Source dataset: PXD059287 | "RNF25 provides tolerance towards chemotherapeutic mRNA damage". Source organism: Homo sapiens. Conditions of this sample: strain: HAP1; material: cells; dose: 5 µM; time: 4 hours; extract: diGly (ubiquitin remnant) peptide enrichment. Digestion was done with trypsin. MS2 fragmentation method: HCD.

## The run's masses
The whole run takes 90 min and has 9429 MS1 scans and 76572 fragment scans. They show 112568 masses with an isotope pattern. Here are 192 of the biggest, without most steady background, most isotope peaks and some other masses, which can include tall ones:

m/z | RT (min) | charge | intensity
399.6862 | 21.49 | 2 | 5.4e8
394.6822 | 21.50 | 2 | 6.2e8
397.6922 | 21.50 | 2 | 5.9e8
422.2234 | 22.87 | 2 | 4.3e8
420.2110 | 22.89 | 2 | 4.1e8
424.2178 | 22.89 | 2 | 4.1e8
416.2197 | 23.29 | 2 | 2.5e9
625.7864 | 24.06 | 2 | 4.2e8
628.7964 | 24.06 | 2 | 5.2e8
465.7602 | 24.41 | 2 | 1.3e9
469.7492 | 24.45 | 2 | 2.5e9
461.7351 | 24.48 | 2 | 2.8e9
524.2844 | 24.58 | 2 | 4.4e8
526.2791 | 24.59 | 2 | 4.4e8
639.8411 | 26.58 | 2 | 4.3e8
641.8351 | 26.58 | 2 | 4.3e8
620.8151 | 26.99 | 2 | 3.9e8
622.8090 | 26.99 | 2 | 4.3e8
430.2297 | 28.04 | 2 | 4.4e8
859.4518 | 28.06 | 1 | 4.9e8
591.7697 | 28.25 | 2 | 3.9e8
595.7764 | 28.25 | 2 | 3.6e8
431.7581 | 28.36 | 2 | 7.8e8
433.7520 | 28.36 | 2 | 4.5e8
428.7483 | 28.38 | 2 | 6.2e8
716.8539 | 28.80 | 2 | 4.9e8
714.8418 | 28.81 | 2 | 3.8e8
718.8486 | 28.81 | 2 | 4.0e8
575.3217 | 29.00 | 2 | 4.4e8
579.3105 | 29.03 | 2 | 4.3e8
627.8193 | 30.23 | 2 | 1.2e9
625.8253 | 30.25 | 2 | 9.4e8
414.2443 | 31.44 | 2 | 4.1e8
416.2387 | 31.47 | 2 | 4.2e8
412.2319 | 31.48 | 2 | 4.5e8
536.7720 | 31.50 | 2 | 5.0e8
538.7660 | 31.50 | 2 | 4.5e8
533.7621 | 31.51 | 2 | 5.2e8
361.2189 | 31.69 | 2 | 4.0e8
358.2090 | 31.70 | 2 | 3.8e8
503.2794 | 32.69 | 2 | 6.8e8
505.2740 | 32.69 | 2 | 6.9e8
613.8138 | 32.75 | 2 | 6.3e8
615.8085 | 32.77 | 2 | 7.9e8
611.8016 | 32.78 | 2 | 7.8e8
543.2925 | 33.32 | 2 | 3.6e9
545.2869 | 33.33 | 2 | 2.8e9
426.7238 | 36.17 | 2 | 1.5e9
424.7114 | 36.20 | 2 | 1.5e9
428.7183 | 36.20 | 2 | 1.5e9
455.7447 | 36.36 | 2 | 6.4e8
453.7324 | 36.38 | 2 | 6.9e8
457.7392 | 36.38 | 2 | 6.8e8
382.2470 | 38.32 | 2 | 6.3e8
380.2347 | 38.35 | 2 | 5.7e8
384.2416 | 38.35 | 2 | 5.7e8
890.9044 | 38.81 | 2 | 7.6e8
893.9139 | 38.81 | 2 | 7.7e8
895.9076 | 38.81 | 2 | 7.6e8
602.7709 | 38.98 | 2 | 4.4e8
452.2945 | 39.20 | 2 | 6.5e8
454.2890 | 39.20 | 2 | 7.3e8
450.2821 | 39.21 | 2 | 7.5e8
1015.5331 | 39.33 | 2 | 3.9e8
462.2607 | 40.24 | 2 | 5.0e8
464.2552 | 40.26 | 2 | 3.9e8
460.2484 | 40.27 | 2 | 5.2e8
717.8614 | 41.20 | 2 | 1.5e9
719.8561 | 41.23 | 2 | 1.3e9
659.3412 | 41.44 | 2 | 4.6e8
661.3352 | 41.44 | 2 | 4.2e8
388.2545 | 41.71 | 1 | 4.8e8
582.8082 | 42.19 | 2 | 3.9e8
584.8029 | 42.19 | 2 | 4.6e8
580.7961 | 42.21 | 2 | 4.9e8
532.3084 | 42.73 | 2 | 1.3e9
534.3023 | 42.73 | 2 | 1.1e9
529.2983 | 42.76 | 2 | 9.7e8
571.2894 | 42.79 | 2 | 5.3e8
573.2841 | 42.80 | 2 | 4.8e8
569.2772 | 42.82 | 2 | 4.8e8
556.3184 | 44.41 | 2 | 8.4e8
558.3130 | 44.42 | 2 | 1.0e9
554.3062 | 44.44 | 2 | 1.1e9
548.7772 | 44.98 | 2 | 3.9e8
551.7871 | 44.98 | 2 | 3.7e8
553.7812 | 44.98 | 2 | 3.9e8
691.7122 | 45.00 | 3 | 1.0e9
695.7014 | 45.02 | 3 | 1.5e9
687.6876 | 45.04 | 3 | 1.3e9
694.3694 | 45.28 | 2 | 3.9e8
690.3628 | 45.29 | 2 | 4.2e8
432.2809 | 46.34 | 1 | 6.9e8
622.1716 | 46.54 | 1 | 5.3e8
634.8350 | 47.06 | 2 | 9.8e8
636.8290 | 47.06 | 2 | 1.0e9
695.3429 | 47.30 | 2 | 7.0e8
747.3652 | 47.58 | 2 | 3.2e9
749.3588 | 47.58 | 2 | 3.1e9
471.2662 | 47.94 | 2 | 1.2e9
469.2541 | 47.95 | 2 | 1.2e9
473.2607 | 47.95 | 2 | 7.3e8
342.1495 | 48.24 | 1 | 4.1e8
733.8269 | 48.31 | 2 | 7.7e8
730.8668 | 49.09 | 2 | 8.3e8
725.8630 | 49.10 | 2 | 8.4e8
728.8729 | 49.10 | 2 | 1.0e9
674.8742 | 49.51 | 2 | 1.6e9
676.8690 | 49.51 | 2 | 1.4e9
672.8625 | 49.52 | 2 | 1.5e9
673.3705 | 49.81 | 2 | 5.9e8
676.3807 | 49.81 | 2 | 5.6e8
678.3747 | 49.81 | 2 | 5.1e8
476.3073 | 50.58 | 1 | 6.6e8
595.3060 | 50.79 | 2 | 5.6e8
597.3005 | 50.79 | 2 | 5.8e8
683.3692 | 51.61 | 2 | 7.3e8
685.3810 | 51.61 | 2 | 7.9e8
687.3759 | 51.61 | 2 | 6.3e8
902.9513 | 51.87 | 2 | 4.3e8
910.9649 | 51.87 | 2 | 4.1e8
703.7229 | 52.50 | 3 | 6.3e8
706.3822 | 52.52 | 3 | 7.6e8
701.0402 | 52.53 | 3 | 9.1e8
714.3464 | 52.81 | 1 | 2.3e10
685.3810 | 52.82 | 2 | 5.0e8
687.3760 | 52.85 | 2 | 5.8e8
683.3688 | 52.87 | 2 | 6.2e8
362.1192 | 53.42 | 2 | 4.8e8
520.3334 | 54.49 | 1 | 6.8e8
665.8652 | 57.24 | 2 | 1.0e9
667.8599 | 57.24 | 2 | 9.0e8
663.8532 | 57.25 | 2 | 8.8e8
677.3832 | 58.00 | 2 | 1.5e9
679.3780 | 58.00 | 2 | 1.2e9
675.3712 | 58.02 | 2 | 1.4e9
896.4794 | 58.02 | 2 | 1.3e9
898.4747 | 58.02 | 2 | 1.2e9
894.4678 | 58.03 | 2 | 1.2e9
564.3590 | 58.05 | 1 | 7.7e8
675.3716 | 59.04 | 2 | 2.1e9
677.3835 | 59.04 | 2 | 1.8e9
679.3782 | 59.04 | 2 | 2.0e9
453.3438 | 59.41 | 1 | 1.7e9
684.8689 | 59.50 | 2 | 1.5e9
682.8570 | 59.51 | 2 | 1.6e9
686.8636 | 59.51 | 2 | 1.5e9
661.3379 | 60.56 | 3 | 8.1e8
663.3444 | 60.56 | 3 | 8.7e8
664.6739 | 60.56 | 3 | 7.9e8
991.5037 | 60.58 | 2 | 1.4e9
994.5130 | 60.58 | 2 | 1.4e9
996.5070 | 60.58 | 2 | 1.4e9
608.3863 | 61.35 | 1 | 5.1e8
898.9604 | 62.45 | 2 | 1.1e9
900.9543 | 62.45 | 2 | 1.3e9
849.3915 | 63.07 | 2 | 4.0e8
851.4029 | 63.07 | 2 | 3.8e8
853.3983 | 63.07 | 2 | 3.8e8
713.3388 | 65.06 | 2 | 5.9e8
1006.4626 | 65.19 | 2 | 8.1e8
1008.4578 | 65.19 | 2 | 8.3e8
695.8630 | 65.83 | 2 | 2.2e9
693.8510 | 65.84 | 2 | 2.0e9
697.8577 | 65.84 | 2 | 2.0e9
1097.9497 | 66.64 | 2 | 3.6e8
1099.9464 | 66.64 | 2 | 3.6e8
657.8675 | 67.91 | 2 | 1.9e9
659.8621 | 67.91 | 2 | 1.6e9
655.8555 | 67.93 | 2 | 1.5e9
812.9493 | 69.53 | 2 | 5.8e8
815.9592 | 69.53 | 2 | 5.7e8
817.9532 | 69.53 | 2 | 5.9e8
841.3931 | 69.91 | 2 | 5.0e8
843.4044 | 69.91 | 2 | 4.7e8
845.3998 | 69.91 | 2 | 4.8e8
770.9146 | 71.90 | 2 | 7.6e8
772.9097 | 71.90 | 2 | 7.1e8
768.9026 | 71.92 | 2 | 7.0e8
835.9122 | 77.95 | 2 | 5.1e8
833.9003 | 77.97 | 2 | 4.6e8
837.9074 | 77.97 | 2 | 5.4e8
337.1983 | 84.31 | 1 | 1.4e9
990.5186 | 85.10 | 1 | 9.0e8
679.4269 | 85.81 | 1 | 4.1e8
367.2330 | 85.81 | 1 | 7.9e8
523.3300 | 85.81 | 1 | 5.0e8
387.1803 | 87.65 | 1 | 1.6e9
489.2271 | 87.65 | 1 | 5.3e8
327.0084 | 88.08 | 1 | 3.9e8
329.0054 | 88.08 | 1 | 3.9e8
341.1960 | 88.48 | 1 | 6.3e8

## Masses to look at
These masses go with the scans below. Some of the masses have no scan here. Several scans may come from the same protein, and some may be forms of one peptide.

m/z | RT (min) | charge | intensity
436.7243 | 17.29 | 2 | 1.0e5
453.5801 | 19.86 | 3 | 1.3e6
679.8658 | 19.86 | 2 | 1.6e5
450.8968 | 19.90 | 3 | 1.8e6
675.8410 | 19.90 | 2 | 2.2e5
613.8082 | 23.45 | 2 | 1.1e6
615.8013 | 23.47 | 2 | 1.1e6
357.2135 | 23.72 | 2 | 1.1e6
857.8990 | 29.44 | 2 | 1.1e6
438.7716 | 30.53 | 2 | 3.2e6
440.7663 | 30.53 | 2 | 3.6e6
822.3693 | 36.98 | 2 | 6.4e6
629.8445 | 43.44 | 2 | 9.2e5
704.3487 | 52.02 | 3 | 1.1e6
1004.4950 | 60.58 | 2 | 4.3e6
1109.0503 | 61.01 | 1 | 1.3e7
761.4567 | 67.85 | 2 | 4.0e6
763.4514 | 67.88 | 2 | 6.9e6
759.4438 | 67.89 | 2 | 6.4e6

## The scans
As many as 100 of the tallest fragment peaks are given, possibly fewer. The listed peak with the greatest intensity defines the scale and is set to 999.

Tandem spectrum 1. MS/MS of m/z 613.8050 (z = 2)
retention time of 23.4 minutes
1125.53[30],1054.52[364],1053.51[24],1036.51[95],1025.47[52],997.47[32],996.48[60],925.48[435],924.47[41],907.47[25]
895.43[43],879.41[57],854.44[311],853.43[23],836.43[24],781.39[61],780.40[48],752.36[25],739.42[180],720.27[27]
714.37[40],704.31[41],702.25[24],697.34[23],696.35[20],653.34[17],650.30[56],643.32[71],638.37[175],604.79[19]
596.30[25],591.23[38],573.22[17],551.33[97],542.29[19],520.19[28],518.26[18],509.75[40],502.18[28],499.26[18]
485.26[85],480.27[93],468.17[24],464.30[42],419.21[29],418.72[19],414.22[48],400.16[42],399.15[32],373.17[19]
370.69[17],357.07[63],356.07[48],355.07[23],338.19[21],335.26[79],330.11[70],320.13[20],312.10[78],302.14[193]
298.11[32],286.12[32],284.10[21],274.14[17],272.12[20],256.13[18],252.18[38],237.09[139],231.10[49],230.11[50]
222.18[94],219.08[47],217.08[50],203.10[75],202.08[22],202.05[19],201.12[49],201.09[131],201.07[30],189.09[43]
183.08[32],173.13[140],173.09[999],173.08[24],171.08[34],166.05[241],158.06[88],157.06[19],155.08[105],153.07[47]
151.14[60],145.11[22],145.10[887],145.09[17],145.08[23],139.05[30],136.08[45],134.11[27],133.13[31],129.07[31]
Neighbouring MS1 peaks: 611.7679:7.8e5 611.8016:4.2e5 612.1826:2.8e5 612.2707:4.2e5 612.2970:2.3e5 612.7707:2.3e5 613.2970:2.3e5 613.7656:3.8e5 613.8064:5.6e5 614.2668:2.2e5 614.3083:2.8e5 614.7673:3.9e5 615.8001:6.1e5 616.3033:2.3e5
Rank 1: TAEADTSSELAK[Label:2H(4)]
Confidence: 99%
Source protein: Histone-lysine N-methyltransferase SETD2 (SETD2, Q9BYW2)
Labelled peaks: 151.14 y1; 222.18 y2; 335.26 y3; 464.30 y4; 551.33 y5; 638.37 y6; 739.42 y7; 854.44 y8; 925.48 y9; 1054.52 y10; 173.09 b2; 302.14 b3; 373.17 b4; 133.13 y1-18; 134.11 y1-17; 836.43 y8-18; 418.72 y8-18(2+); 419.21 y8-17(2+); 907.47 y9-18; 1036.51 y10-18; 155.08 b2-18; 145.10 a2; 274.14 a3; 171.08 int(TS-18); 183.08 int(AE-18); 189.09 int(TS); 201.09 int(AE); 217.08 int(DT); 272.12 int(AEA)

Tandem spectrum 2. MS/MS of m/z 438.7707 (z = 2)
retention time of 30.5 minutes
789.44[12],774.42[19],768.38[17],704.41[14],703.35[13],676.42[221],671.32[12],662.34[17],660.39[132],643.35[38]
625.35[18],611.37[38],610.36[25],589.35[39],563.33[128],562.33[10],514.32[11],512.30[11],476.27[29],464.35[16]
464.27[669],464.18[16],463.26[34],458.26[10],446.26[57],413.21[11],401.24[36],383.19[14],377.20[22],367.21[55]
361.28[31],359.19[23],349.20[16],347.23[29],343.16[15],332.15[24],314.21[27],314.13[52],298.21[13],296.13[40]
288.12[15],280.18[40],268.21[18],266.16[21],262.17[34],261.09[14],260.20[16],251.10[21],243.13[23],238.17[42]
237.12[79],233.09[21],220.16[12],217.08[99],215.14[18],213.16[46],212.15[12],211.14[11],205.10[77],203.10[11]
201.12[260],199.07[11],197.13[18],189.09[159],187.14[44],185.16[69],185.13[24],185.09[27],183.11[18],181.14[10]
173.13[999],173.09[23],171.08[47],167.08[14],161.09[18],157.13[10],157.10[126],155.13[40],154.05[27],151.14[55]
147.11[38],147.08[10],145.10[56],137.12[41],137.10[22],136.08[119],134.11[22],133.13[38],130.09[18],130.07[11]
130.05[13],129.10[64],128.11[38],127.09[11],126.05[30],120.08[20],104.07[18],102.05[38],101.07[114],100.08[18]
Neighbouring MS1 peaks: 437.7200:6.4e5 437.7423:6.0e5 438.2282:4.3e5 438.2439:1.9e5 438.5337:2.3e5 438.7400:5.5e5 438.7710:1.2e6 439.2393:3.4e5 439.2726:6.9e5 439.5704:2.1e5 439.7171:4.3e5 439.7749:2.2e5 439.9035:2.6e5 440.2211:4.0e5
Rank 1: TVIVPSEK[Label:2H(4)]
Confidence: 99%
Source protein: Rho GTPase-activating protein 21 (ARHGAP21, Q5T5U3)
Labelled peaks: 151.14 y1; 280.18 y2; 367.21 y3; 464.27 y4; 563.33 y5; 676.42 y6; 201.12 b2; 314.21 b3; 133.13 y1-18; 134.11 y1-17; 262.17 y2-18; 349.20 y3-18; 446.26 y4-18; 183.11 b2-18; 173.13 a2; 157.10 int(PS-28); 167.08 int(PS-18); 185.09 int(PS); 185.16 int(VI-28); 189.09 int(SE-28); 197.13 int(VP); 199.07 int(SE-18); 213.16 int(VI); 217.08 int(SE); 296.13 int(PSE-18); 314.13 int(PSE); 102.05 immonium E

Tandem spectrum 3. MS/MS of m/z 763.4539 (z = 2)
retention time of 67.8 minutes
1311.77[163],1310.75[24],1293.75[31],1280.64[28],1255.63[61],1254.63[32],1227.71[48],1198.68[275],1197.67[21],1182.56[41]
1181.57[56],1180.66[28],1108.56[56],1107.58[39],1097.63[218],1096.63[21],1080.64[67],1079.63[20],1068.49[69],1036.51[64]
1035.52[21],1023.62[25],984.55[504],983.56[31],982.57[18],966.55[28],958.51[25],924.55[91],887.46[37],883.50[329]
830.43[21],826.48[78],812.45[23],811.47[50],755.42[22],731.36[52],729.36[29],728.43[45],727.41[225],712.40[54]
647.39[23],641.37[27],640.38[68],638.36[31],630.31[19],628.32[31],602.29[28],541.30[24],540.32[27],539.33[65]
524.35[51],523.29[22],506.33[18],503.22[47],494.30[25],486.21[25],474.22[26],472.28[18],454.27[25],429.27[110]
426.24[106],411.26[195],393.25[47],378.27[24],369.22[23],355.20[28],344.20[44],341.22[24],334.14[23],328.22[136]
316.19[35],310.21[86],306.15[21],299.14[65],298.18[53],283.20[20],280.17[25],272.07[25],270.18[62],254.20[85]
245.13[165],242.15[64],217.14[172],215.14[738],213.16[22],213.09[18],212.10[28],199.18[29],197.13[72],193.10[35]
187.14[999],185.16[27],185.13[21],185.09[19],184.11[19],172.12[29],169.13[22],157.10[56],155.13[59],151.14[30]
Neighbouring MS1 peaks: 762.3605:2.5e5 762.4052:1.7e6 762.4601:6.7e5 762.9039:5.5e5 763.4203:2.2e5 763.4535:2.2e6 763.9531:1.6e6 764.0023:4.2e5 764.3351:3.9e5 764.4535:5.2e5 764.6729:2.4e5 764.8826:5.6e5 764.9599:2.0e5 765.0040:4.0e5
Rank 1: TILTLTGVSTLGDVK[Label:13C(6)15N(2)]
Confidence: 99%
Source protein: Glycerol-3-phosphate phosphatase (PGP, A6NDG6)
Labelled peaks: 155.13 y1; 254.20 y2; 369.22 y3; 426.24 y4; 539.33 y5; 640.38 y6; 727.41 y7; 826.48 y8; 883.50 y9; 984.55 y10; 1097.63 y11; 1198.68 y12; 1311.77 y13; 215.14 b2; 328.22 b3; 429.27 b4; 1180.66 y12-18; 1293.75 y13-18; 197.13 b2-18; 310.21 b3-18; 411.26 b4-18; 524.35 b5-18; 187.14 a2; 157.10 int(GV); 298.18 int(TLT-18); 316.19 int(TLT)

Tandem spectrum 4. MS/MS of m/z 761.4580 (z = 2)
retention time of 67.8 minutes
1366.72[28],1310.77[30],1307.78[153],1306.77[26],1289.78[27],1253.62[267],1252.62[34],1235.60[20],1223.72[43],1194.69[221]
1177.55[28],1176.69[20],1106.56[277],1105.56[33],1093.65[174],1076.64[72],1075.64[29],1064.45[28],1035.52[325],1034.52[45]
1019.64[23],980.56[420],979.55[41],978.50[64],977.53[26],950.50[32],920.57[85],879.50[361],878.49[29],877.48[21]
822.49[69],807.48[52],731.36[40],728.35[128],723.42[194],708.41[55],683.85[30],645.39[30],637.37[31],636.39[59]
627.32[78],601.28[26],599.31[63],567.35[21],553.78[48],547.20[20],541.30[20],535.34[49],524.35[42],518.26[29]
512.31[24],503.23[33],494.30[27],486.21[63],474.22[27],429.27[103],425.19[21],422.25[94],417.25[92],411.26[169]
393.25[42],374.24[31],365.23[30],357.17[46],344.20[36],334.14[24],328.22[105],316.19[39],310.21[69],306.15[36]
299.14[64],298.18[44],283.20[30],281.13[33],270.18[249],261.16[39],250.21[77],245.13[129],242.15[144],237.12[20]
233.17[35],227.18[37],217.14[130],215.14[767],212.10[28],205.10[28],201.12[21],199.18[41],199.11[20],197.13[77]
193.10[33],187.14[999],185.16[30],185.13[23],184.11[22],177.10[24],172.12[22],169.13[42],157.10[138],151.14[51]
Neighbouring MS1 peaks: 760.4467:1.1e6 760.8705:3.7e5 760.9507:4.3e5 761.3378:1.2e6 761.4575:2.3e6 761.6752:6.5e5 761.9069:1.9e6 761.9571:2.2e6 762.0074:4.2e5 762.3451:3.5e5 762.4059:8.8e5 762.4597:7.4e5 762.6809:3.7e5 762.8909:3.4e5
Relative to scan 3, the neutral mass is about 3.99 Da lighter. The peaks in common include scan 3's b2, b3 and b4. Shifted by that mass: scan 3's y1 to 151.14, y2 to 250.21, y3 to 365.23, y4 to 422.25, y5 to 535.34.
Rank 1: TILTLTGVSTLGDVK[Label:2H(4)]
Confidence: 99%
Source protein: Glycerol-3-phosphate phosphatase (PGP, A6NDG6)
Labelled peaks: 151.14 y1; 250.21 y2; 365.23 y3; 422.25 y4; 535.34 y5; 636.39 y6; 723.42 y7; 822.49 y8; 879.50 y9; 980.56 y10; 1093.65 y11; 1194.69 y12; 1307.78 y13; 215.14 b2; 328.22 b3; 429.27 b4; 1075.64 y11-18; 1176.69 y12-18; 645.39 y13-18(2+); 197.13 b2-18; 310.21 b3-18; 411.26 b4-18; 524.35 b5-18; 187.14 a2; 157.10 int(GV); 199.18 int(IL-28); 227.18 int(IL); 298.18 int(TLT-18); 316.19 int(TLT)

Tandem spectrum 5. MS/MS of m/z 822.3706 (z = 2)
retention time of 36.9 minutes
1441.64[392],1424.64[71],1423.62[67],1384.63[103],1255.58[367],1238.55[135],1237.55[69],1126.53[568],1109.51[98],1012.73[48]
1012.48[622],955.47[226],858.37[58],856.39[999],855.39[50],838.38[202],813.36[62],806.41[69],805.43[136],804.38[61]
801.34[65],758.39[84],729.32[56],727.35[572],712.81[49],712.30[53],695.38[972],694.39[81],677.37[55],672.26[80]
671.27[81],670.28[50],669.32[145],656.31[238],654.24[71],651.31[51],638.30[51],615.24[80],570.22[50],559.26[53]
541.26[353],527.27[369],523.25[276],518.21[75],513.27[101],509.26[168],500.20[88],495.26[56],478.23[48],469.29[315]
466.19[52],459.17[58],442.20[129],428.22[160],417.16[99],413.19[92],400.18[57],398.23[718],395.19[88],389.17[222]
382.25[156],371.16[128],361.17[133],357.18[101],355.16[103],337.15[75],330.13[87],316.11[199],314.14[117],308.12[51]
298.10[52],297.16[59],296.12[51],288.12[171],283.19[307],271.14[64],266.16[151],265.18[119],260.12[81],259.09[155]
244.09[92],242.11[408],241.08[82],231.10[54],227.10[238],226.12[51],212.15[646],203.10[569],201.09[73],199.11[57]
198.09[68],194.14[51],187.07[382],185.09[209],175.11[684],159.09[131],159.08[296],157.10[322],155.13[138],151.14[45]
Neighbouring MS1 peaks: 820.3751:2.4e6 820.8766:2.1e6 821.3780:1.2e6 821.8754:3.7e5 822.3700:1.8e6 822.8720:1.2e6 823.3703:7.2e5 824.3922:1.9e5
Rank 1: TTGEENGVEAEEWGK[Label:13C(6)15N(2)]
Confidence: 99%
Source protein: Dynamin-1-like protein (DNM1L, O00429)
Labelled peaks: 155.13 y1; 212.15 y2; 398.23 y3; 527.27 y4; 656.31 y5; 727.35 y6; 856.39 y7; 955.47 y8; 478.23 y8(2+); 1012.48 y9; 1126.53 y10; 1255.58 y11; 1441.64 y13; 203.10 b2; 260.12 b3; 389.17 b4; 518.21 b5; 194.14 y2-18; 509.26 y4-18; 638.30 y5-18; 838.38 y7-18; 1109.51 y10-17; 1237.55 y11-18; 1238.55 y11-17; 1423.62 y13-18; 712.81 y13-17(2+); 185.09 b2-18; 242.11 b3-18; 371.16 b4-18; 500.20 b5-18; 671.27 b7-18; 175.11 a2; 361.17 a4; 813.36 prec-18(2+); 157.10 int(GV); 159.08 int(TG); 187.07 int(GE); 201.09 int(EA); 231.10 int(EE-28); 241.08 int(EE-18); 244.09 int(EN); 259.09 int(EE); 271.14 int(NGV); 288.12 int(TGE); 298.10 int(GEE-18); 316.11 int(GEE); 330.13 int(EAE); 357.18 int(GVEA); 417.16 int(TGEE); 459.17 int(EAEE); 159.09 immonium W

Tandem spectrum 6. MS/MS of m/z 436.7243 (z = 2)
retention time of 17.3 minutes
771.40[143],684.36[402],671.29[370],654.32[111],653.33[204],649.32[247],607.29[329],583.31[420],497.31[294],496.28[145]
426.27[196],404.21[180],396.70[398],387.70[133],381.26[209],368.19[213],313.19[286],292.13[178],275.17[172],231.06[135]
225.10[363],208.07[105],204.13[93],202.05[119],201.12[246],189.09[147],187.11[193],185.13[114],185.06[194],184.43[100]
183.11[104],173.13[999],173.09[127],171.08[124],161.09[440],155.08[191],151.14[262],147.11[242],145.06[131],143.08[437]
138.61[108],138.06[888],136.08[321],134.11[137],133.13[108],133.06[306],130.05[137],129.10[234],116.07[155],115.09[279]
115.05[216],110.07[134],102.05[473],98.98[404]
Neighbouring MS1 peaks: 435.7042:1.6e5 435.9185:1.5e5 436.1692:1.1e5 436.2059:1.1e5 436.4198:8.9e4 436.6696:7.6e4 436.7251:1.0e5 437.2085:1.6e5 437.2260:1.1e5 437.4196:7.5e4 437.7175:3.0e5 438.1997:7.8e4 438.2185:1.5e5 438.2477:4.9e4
Rank 1: TSTSDLSR[Label:13C(6)]
Confidence: 90%
Source protein: Rho GTPase-activating protein 21 (ARHGAP21, Q5T5U3)
Labelled peaks: 381.26 y3; 496.28 y4; 583.31 y5; 684.36 y6; 771.40 y7; 189.09 b2; 171.08 b2-18; 161.09 a2

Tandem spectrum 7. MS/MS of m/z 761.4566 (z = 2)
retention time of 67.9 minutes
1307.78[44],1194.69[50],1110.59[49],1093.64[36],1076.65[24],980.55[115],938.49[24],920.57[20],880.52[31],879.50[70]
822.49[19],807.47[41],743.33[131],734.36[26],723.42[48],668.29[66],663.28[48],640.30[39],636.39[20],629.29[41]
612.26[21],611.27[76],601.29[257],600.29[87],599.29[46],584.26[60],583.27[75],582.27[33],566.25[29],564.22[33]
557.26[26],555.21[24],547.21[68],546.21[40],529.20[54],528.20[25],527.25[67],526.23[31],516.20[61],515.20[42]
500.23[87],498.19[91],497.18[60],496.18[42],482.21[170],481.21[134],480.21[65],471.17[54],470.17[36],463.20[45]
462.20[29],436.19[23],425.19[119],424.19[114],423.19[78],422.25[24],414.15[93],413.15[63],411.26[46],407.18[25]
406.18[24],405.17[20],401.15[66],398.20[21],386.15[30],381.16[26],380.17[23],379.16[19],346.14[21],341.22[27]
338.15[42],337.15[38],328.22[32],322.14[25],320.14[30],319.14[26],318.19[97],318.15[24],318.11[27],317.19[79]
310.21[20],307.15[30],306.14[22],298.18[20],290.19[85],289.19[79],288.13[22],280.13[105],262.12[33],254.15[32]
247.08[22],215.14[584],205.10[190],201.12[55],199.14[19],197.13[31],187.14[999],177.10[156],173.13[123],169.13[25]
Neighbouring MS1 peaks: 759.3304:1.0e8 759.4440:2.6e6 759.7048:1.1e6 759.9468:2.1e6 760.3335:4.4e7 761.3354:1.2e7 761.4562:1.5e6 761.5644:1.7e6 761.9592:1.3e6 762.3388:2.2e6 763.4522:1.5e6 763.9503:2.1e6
Same precursor as scan 4 and at about the same time. Recurring here: that scan's y6, y7, y8, y9, y10, y11, y12 and y13.
Rank 1: TILTLTGVSTLGDVK[Label:2H(4)]
Confidence: 99%
Source protein: Glycerol-3-phosphate phosphatase (PGP, A6NDG6)
Labelled peaks: 422.25 y4; 636.39 y6; 723.42 y7; 822.49 y8; 879.50 y9; 980.55 y10; 1093.64 y11; 1194.69 y12; 1307.78 y13; 215.14 b2; 328.22 b3; 197.13 b2-18; 310.21 b3-18; 411.26 b4-18; 187.14 a2

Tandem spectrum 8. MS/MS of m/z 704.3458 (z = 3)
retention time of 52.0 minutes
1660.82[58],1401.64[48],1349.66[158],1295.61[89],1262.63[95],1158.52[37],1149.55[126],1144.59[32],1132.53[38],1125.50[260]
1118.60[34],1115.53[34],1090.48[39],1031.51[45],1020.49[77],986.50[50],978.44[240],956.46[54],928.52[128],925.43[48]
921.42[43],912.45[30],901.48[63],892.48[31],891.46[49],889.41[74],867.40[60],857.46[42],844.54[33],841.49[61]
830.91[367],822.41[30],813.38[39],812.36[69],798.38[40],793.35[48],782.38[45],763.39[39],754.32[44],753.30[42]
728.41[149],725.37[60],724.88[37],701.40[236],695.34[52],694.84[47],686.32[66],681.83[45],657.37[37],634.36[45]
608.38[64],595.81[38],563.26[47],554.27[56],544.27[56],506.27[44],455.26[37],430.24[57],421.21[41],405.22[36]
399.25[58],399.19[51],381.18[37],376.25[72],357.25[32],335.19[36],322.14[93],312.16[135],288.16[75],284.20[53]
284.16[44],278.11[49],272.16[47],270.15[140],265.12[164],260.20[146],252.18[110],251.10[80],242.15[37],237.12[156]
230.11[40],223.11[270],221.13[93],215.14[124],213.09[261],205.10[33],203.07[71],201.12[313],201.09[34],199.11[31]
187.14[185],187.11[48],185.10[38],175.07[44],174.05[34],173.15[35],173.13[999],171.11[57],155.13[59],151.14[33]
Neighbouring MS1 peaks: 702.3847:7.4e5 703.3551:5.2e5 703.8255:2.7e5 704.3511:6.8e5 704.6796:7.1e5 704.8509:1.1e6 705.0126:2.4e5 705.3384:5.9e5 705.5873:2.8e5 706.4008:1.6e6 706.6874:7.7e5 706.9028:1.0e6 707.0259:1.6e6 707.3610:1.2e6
Rank 1: TVSYPDVSLEEQEKMDLK
Confidence: 99%
Source protein: Ski-like protein (SKIL, P12757)
Labelled peaks: 260.20 y2; 506.27 y4; 634.36 y5; 763.39 y6; 891.46 y7; 1020.49 y8; 1149.55 y9; 1262.63 y10; 1349.66 y11; 724.88 y12(2+); 782.38 y13(2+); 1660.82 y14; 830.91 y14(2+); 912.45 y15(2+); 201.12 b2; 288.16 b3; 1132.53 y9-17; 822.41 y14-17(2+); 270.15 b3-18; 173.13 a2; 312.16 int(PDV); 399.19 int(PDVS)

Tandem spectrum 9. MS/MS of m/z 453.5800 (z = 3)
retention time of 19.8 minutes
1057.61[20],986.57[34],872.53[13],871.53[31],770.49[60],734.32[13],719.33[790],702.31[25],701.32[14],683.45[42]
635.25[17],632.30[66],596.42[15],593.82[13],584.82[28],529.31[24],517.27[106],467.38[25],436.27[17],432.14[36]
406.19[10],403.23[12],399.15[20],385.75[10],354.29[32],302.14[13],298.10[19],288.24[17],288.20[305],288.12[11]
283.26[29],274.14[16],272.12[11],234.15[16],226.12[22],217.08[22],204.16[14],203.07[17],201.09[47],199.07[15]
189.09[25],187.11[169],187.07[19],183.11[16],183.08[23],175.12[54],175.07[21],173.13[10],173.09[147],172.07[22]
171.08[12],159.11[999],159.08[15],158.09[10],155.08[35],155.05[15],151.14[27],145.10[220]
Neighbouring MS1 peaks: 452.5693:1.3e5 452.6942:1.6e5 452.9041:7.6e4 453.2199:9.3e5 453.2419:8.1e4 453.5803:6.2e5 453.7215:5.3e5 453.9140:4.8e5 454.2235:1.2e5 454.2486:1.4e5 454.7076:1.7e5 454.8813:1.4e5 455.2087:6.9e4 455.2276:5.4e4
Compared with scan 1, this peptide measures about 132.12 Da heavier. Shared peaks include that scan's b2, b3 and y1. Shifted by that mass: that scan's y2 to 354.29 (y3 here), y3 to 467.38 (y4 here), y4 to 596.42 (y5 here), y5 to 683.45 (y6 here), y6 to 770.49 (y7 here).
Rank 1: TAEADTSSELAK[Label:2H(4)]K[Label:2H(4)]
Confidence: 99%
Source protein: Histone-lysine N-methyltransferase SETD2 (SETD2, Q9BYW2)
Labelled peaks: 151.14 y1; 283.26 y2; 354.29 y3; 467.38 y4; 596.42 y5; 683.45 y6; 770.49 y7; 385.75 y7(2+); 871.53 y8; 436.27 y8(2+); 986.57 y9; 1057.61 y10; 529.31 y10(2+); 593.82 y11(2+); 173.09 b2; 302.14 b3; 584.82 y11-18(2+); 155.08 b2-18; 145.10 a2; 274.14 a3; 272.12 int(AEA); 288.12 int(ADT)

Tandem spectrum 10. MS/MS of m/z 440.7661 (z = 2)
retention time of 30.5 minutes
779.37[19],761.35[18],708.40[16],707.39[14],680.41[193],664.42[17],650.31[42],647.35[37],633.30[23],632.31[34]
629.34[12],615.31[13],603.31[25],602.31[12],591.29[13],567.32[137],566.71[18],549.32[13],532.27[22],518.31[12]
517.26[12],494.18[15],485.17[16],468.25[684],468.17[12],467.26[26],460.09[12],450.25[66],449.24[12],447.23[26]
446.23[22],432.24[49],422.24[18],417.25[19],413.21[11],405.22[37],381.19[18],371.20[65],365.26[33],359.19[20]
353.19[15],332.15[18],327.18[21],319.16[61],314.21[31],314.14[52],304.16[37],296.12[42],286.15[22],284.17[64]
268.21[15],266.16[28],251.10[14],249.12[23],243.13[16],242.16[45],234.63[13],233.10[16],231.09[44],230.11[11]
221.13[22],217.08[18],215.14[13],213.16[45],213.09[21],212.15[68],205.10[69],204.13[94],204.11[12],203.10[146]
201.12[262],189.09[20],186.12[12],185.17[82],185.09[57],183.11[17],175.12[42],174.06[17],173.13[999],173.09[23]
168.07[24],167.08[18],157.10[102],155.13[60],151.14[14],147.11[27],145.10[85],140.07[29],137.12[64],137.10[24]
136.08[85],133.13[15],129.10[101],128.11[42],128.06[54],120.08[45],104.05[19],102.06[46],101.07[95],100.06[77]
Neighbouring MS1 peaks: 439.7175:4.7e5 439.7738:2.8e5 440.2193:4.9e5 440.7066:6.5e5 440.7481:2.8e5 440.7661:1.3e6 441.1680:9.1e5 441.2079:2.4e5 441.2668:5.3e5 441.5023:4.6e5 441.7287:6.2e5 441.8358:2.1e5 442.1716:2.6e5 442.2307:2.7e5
Against scan 2, the neutral mass is about 3.99 Da heavier. Recurring here: scan 2's b2 and b3. Shifted by that mass: scan 2's y1 to 155.13, y2 to 284.17, y3 to 371.20, y4 to 468.25, y5 to 567.32.
Rank 1: TVIVPSEK[Label:13C(6)15N(2)]
Confidence: 99%
Source protein: Rho GTPase-activating protein 21 (ARHGAP21, Q5T5U3)
Labelled peaks: 155.13 y1; 284.17 y2; 371.20 y3; 468.25 y4; 234.63 y4(2+); 567.32 y5; 680.41 y6; 201.12 b2; 314.21 b3; 137.12 y1-18; 266.16 y2-18; 353.19 y3-18; 450.25 y4-18; 549.32 y5-18; 183.11 b2-18; 708.40 b7-18; 173.13 a2; 157.10 int(PS-28); 167.08 int(PS-18); 185.09 int(PS); 185.17 int(VI-28); 189.09 int(SE-28); 213.16 int(VI); 217.08 int(SE); 296.12 int(PSE-18); 314.14 int(PSE); 413.21 int(VPSE); 102.06 immonium E

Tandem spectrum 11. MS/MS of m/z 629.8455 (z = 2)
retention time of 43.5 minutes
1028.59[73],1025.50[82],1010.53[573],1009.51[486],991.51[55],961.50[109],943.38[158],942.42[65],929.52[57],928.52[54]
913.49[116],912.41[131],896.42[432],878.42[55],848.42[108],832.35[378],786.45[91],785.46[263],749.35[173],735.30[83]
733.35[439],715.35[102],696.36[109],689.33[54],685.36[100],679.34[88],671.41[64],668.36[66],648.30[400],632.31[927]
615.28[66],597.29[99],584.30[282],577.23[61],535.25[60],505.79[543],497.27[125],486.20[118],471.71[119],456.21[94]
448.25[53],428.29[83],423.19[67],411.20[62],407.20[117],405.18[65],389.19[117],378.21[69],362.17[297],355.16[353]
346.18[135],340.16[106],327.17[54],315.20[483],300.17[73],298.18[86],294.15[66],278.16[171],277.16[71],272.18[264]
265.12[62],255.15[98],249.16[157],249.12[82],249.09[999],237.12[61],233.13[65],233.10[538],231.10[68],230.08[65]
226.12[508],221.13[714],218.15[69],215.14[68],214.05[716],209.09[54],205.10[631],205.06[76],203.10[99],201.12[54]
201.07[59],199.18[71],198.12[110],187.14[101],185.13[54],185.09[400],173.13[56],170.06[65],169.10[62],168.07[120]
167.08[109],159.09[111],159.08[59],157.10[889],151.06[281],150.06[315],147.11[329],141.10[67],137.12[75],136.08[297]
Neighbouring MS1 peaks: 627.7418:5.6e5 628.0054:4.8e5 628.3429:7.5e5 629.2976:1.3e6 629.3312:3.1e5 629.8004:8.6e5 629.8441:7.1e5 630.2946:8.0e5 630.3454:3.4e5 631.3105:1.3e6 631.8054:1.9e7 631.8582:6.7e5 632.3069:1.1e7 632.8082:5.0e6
Rank 1: TFPQNGSVLPAK
Confidence: 95%
Source protein: Ski-like protein (SKIL, P12757)
Labelled peaks: 147.11 y1; 218.15 y2; 315.20 y3; 428.29 y4; 671.41 y7; 785.46 y8; 505.79 y10(2+); 249.12 b2; 346.18 b3; 201.12 y2-17; 298.18 y3-17; 448.25 y9-18(2+); 497.27 y10-17(2+); 221.13 a2
Apparently also in the isolation window: TM[Oxidation]LYTPQEMK (2+), giving 249.09 b2; 278.16 y2; 362.17 b3; 407.20 y3; 535.25 y4; 632.31 y5; 733.35 y6; 896.42 y7; 1009.51 y8

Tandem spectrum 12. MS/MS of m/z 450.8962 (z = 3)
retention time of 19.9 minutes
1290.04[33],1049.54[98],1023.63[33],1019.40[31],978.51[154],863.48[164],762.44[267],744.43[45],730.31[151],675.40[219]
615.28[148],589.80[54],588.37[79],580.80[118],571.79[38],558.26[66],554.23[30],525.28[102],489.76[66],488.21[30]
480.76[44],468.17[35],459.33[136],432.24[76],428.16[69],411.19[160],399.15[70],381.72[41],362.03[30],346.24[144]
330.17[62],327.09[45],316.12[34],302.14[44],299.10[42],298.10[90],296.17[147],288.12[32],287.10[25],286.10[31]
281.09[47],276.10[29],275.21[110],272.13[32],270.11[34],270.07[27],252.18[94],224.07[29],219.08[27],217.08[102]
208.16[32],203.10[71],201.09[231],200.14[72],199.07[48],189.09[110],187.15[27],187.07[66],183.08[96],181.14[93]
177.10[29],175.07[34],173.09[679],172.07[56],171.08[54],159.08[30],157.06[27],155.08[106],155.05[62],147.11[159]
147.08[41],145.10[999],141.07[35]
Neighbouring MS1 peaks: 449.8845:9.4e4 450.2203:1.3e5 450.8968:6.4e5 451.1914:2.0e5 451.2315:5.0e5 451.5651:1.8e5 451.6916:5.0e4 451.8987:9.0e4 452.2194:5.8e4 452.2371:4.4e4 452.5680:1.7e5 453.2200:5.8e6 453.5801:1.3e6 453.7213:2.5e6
Compared with scan 9, this peptide measures about 8.05 Da lighter. Shared peaks include that scan's b2 and b3. Shifted by that mass: that scan's y2 to 275.21, y3 to 346.24, y4 to 459.33, y5 to 588.37, y6 to 675.40.
Rank 1: TAEADTSSELAKK
Confidence: 99%
Source protein: Histone-lysine N-methyltransferase SETD2 (SETD2, Q9BYW2)
Labelled peaks: 147.11 y1; 275.21 y2; 346.24 y3; 459.33 y4; 588.37 y5; 675.40 y6; 762.44 y7; 381.72 y7(2+); 863.48 y8; 432.24 y8(2+); 978.51 y9; 489.76 y9(2+); 1049.54 y10; 525.28 y10(2+); 589.80 y11(2+); 173.09 b2; 302.14 b3; 488.21 b5; 744.43 y7-18; 480.76 y9-18(2+); 580.80 y11-18(2+); 155.08 b2-18; 145.10 a2; 147.08 int(SS-28); 157.06 int(SS-18); 159.08 int(AD-28); 171.08 int(TS-18); 175.07 int(SS); 183.08 int(AE-18); 187.07 int(AD); 189.09 int(TS); 199.07 int(DT-18); 200.14 int(AK); 201.09 int(AE); 217.08 int(DT); 272.13 int(AEA); 288.12 int(ADT); 298.10 int(EAD-18); 316.12 int(EAD); 330.17 int(SEL)

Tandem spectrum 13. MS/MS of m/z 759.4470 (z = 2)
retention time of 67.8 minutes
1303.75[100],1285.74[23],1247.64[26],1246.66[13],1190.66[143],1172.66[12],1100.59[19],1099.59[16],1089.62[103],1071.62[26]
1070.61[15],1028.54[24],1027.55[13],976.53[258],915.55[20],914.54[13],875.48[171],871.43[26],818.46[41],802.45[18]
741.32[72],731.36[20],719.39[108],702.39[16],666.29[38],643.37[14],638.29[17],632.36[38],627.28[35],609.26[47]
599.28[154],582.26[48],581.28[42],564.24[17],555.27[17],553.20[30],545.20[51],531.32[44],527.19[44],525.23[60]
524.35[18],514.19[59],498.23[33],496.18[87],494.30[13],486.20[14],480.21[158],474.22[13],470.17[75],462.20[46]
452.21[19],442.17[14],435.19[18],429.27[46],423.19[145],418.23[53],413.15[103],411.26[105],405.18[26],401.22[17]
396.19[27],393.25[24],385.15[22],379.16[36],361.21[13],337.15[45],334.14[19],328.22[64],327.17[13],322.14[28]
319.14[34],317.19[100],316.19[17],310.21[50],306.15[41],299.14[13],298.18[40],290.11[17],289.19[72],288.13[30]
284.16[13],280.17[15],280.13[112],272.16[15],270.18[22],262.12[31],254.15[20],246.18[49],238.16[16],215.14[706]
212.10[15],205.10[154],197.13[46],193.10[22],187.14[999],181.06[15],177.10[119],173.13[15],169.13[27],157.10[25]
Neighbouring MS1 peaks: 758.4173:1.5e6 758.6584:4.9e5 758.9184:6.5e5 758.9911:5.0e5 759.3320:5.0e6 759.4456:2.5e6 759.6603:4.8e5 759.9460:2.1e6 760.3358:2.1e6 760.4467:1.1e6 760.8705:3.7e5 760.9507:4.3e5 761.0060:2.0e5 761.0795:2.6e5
Against scan 7, the neutral mass is about 4.02 Da lighter. Recurring here: scan 7's b2 and b3. Shifted by that mass: scan 7's y4 to 418.23, y6 to 632.36, y7 to 719.39, y8 to 818.46, y9 to 875.48.
Rank 1: TILTLTGVSTLGDVK
Confidence: 99%
Source protein: Glycerol-3-phosphate phosphatase (PGP, A6NDG6)
Labelled peaks: 246.18 y2; 361.21 y3; 418.23 y4; 531.32 y5; 632.36 y6; 719.39 y7; 818.46 y8; 875.48 y9; 976.53 y10; 1089.62 y11; 1190.66 y12; 1303.75 y13; 215.14 b2; 328.22 b3; 429.27 b4; 401.22 y8-17(2+); 1172.66 y12-18; 1285.74 y13-18; 643.37 y13-18(2+); 197.13 b2-18; 310.21 b3-18; 411.26 b4-18; 524.35 b5-18; 187.14 a2; 157.10 int(GV); 254.15 int(LTG-18); 272.16 int(LTG); 298.18 int(TLT-18); 316.19 int(TLT)

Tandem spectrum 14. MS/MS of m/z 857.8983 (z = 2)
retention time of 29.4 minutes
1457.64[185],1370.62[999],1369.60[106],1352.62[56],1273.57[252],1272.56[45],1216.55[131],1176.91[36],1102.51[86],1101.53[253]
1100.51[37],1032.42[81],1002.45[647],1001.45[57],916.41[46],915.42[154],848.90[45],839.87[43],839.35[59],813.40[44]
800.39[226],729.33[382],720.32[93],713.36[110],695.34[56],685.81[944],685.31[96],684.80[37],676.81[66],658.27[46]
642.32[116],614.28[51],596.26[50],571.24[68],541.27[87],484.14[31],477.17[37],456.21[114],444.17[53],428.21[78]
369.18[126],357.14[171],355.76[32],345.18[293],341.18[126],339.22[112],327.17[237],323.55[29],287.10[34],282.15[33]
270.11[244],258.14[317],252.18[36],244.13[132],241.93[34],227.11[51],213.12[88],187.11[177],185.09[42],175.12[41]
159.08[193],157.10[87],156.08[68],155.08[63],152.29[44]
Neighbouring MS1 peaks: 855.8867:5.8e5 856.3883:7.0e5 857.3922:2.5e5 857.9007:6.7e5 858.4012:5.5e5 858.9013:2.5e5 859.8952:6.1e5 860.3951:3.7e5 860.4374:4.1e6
Rank 1: TGVSPGDVSDSATSDSTK[Label:2H(4)]
Confidence: 99%
Source protein: Rho GTPase-activating protein 21 (ARHGAP21, Q5T5U3)
Labelled peaks: 252.18 y2; 339.22 y3; 541.27 y5; 642.32 y6; 915.42 y9; 1101.53 y11; 1216.55 y12; 1273.57 y13; 1370.62 y14; 685.81 y14(2+); 1457.64 y15; 729.33 y15(2+); 159.08 b2; 258.14 b3; 345.18 b4; 614.28 b7; 713.36 b8; 800.39 b9; 1002.45 b11; 1352.62 y14-18; 676.81 y14-18(2+); 720.32 y15-18(2+); 327.17 b4-18; 596.26 b7-18; 695.34 b8-18; 848.90 prec-18(2+); 155.08 int(PG); 157.10 int(GV); 185.09 int(SP); 187.11 int(VS); 244.13 int(GVS); 270.11 int(PGD); 341.18 int(GVSP); 357.14 int(SPGD); 369.18 int(PGDV); 456.21 int(PGDVS); 571.24 int(PGDVSD)

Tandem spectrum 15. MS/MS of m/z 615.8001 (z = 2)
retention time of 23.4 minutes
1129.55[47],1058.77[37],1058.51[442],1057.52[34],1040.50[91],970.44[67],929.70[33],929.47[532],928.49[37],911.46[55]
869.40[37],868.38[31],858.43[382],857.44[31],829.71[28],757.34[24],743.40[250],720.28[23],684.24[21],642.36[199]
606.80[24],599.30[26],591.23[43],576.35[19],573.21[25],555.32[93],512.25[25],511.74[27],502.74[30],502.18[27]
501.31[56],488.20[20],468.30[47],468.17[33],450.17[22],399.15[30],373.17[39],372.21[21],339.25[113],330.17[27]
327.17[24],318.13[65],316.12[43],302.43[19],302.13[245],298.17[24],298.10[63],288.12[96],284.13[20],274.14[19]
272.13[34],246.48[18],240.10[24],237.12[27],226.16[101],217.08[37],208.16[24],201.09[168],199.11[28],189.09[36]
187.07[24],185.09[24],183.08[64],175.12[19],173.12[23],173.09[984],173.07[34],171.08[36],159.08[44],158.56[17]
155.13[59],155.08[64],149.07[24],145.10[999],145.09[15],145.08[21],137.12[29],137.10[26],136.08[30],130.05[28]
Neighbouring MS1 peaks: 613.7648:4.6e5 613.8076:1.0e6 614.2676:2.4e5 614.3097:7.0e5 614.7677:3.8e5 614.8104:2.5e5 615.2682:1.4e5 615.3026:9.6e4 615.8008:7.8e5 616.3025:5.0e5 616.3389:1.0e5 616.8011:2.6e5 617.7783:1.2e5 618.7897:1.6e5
Relative to scan 1, the neutral mass is about 3.99 Da heavier. The peaks in common include scan 1's b2, b3 and b4. Moved by the same mass: scan 1's y1 to 155.13, y2 to 226.16, y3 to 339.25, y4 to 468.30, y5 to 555.32.
Rank 1: TAEADTSSELAK[Label:13C(6)15N(2)]
Confidence: 99%
Source protein: Histone-lysine N-methyltransferase SETD2 (SETD2, Q9BYW2)
Labelled peaks: 155.13 y1; 226.16 y2; 339.25 y3; 468.30 y4; 555.32 y5; 642.36 y6; 743.40 y7; 858.43 y8; 929.47 y9; 1058.51 y10; 1129.55 y11; 173.09 b2; 302.13 b3; 373.17 b4; 488.20 b5; 137.12 y1-18; 208.16 y2-18; 911.46 y9-18; 1040.50 y10-18; 155.08 b2-18; 284.13 b3-18; 145.10 a2; 274.14 a3; 606.80 prec-18(2+); 159.08 int(AD-28); 171.08 int(TS-18); 183.08 int(AE-18); 187.07 int(AD); 189.09 int(TS); 201.09 int(AE); 217.08 int(DT); 272.13 int(AEA); 288.12 int(ADT); 298.10 int(EAD-18); 316.12 int(EAD); 330.17 int(SEL)

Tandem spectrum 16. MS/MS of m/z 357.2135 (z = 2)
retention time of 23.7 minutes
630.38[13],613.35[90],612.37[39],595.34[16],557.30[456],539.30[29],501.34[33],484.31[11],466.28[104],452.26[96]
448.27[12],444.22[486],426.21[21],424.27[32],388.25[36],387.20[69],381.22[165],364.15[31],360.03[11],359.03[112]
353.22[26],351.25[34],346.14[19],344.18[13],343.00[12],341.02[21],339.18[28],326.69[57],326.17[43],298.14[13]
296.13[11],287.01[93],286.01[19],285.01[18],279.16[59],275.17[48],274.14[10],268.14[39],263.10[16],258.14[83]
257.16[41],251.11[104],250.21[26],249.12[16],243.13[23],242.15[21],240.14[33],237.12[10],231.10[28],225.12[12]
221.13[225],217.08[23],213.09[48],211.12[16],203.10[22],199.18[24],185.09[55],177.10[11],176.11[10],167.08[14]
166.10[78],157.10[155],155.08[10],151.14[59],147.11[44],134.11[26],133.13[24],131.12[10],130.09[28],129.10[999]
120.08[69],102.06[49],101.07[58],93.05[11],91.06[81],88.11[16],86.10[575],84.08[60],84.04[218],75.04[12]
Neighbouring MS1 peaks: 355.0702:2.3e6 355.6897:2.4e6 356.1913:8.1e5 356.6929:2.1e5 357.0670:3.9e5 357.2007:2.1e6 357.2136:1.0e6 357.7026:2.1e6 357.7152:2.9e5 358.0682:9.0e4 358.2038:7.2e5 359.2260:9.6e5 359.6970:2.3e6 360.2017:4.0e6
Rank 1: [Gln->pyro-Glu]-QTLLGAK
Confidence: 90%
Source protein: Rho GTPase-activating protein 21 (ARHGAP21, Q5T5U3)
Labelled peaks: 147.11 y1; 275.17 y3; 388.25 y4; 501.34 y5; 213.09 b2; 326.17 b3; 129.10 y1-18; 130.09 y1-17; 257.16 y3-18; 258.14 y3-17; 484.31 y5-17; 84.04 a1; 185.09 a2; 242.15 int(LGA); 84.08 immonium K-17; 86.10 immonium L/I; 101.07 immonium Q

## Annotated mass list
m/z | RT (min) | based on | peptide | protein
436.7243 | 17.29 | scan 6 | TSTSDLSR[Label:13C(6)] | ARHGAP21
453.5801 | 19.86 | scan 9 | TAEADTSSELAK[Label:2H(4)]K[Label:2H(4)] | SETD2
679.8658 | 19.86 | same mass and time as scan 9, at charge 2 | TAEADTSSELAK[Label:2H(4)]K[Label:2H(4)] | SETD2
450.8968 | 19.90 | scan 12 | TAEADTSSELAKK | SETD2
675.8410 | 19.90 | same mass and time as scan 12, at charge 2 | TAEADTSSELAKK | SETD2
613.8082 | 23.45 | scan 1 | TAEADTSSELAK[Label:2H(4)] | SETD2
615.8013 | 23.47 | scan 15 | TAEADTSSELAK[Label:13C(6)15N(2)] | SETD2
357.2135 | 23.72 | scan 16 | [Gln->pyro-Glu]-QTLLGAK | ARHGAP21
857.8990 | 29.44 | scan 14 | TGVSPGDVSDSATSDSTK[Label:2H(4)] | ARHGAP21
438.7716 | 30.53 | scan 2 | TVIVPSEK[Label:2H(4)] | ARHGAP21
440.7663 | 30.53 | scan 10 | TVIVPSEK[Label:13C(6)15N(2)] | ARHGAP21
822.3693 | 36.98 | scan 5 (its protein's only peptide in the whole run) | TTGEENGVEAEEWGK[Label:13C(6)15N(2)] | DNM1L (rests on one peptide)
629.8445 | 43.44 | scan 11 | TFPQNGSVLPAK | SKIL
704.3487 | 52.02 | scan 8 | TVSYPDVSLEEQEKMDLK | SKIL
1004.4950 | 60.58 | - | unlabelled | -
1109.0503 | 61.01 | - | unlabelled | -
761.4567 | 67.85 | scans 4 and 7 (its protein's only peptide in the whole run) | TILTLTGVSTLGDVK[Label:2H(4)] | PGP (rests on one peptide)
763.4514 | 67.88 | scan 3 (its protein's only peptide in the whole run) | TILTLTGVSTLGDVK[Label:13C(6)15N(2)] | PGP (rests on one peptide)
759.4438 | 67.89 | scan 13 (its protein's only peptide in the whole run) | TILTLTGVSTLGDVK | PGP (rests on one peptide)

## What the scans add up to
- Scans 1, 9, 12 and 15: 2 peptides of Histone-lysine N-methyltransferase SETD2 (SETD2, Q9BYW2). These scans cover residues 2457-2469 of its 2564 residues.
- Scans 2, 6, 10, 14 and 16: 4 peptides of Rho GTPase-activating protein 21 (ARHGAP21, Q5T5U3). These scans cover residues 273-280, 1083-1089, 1375-1392 and 1860-1867 of its 1958 residues.
- Scans 8 and 11: 2 peptides of Ski-like protein (SKIL, P12757). These scans cover residues 238-249 and 450-467 of its 684 residues.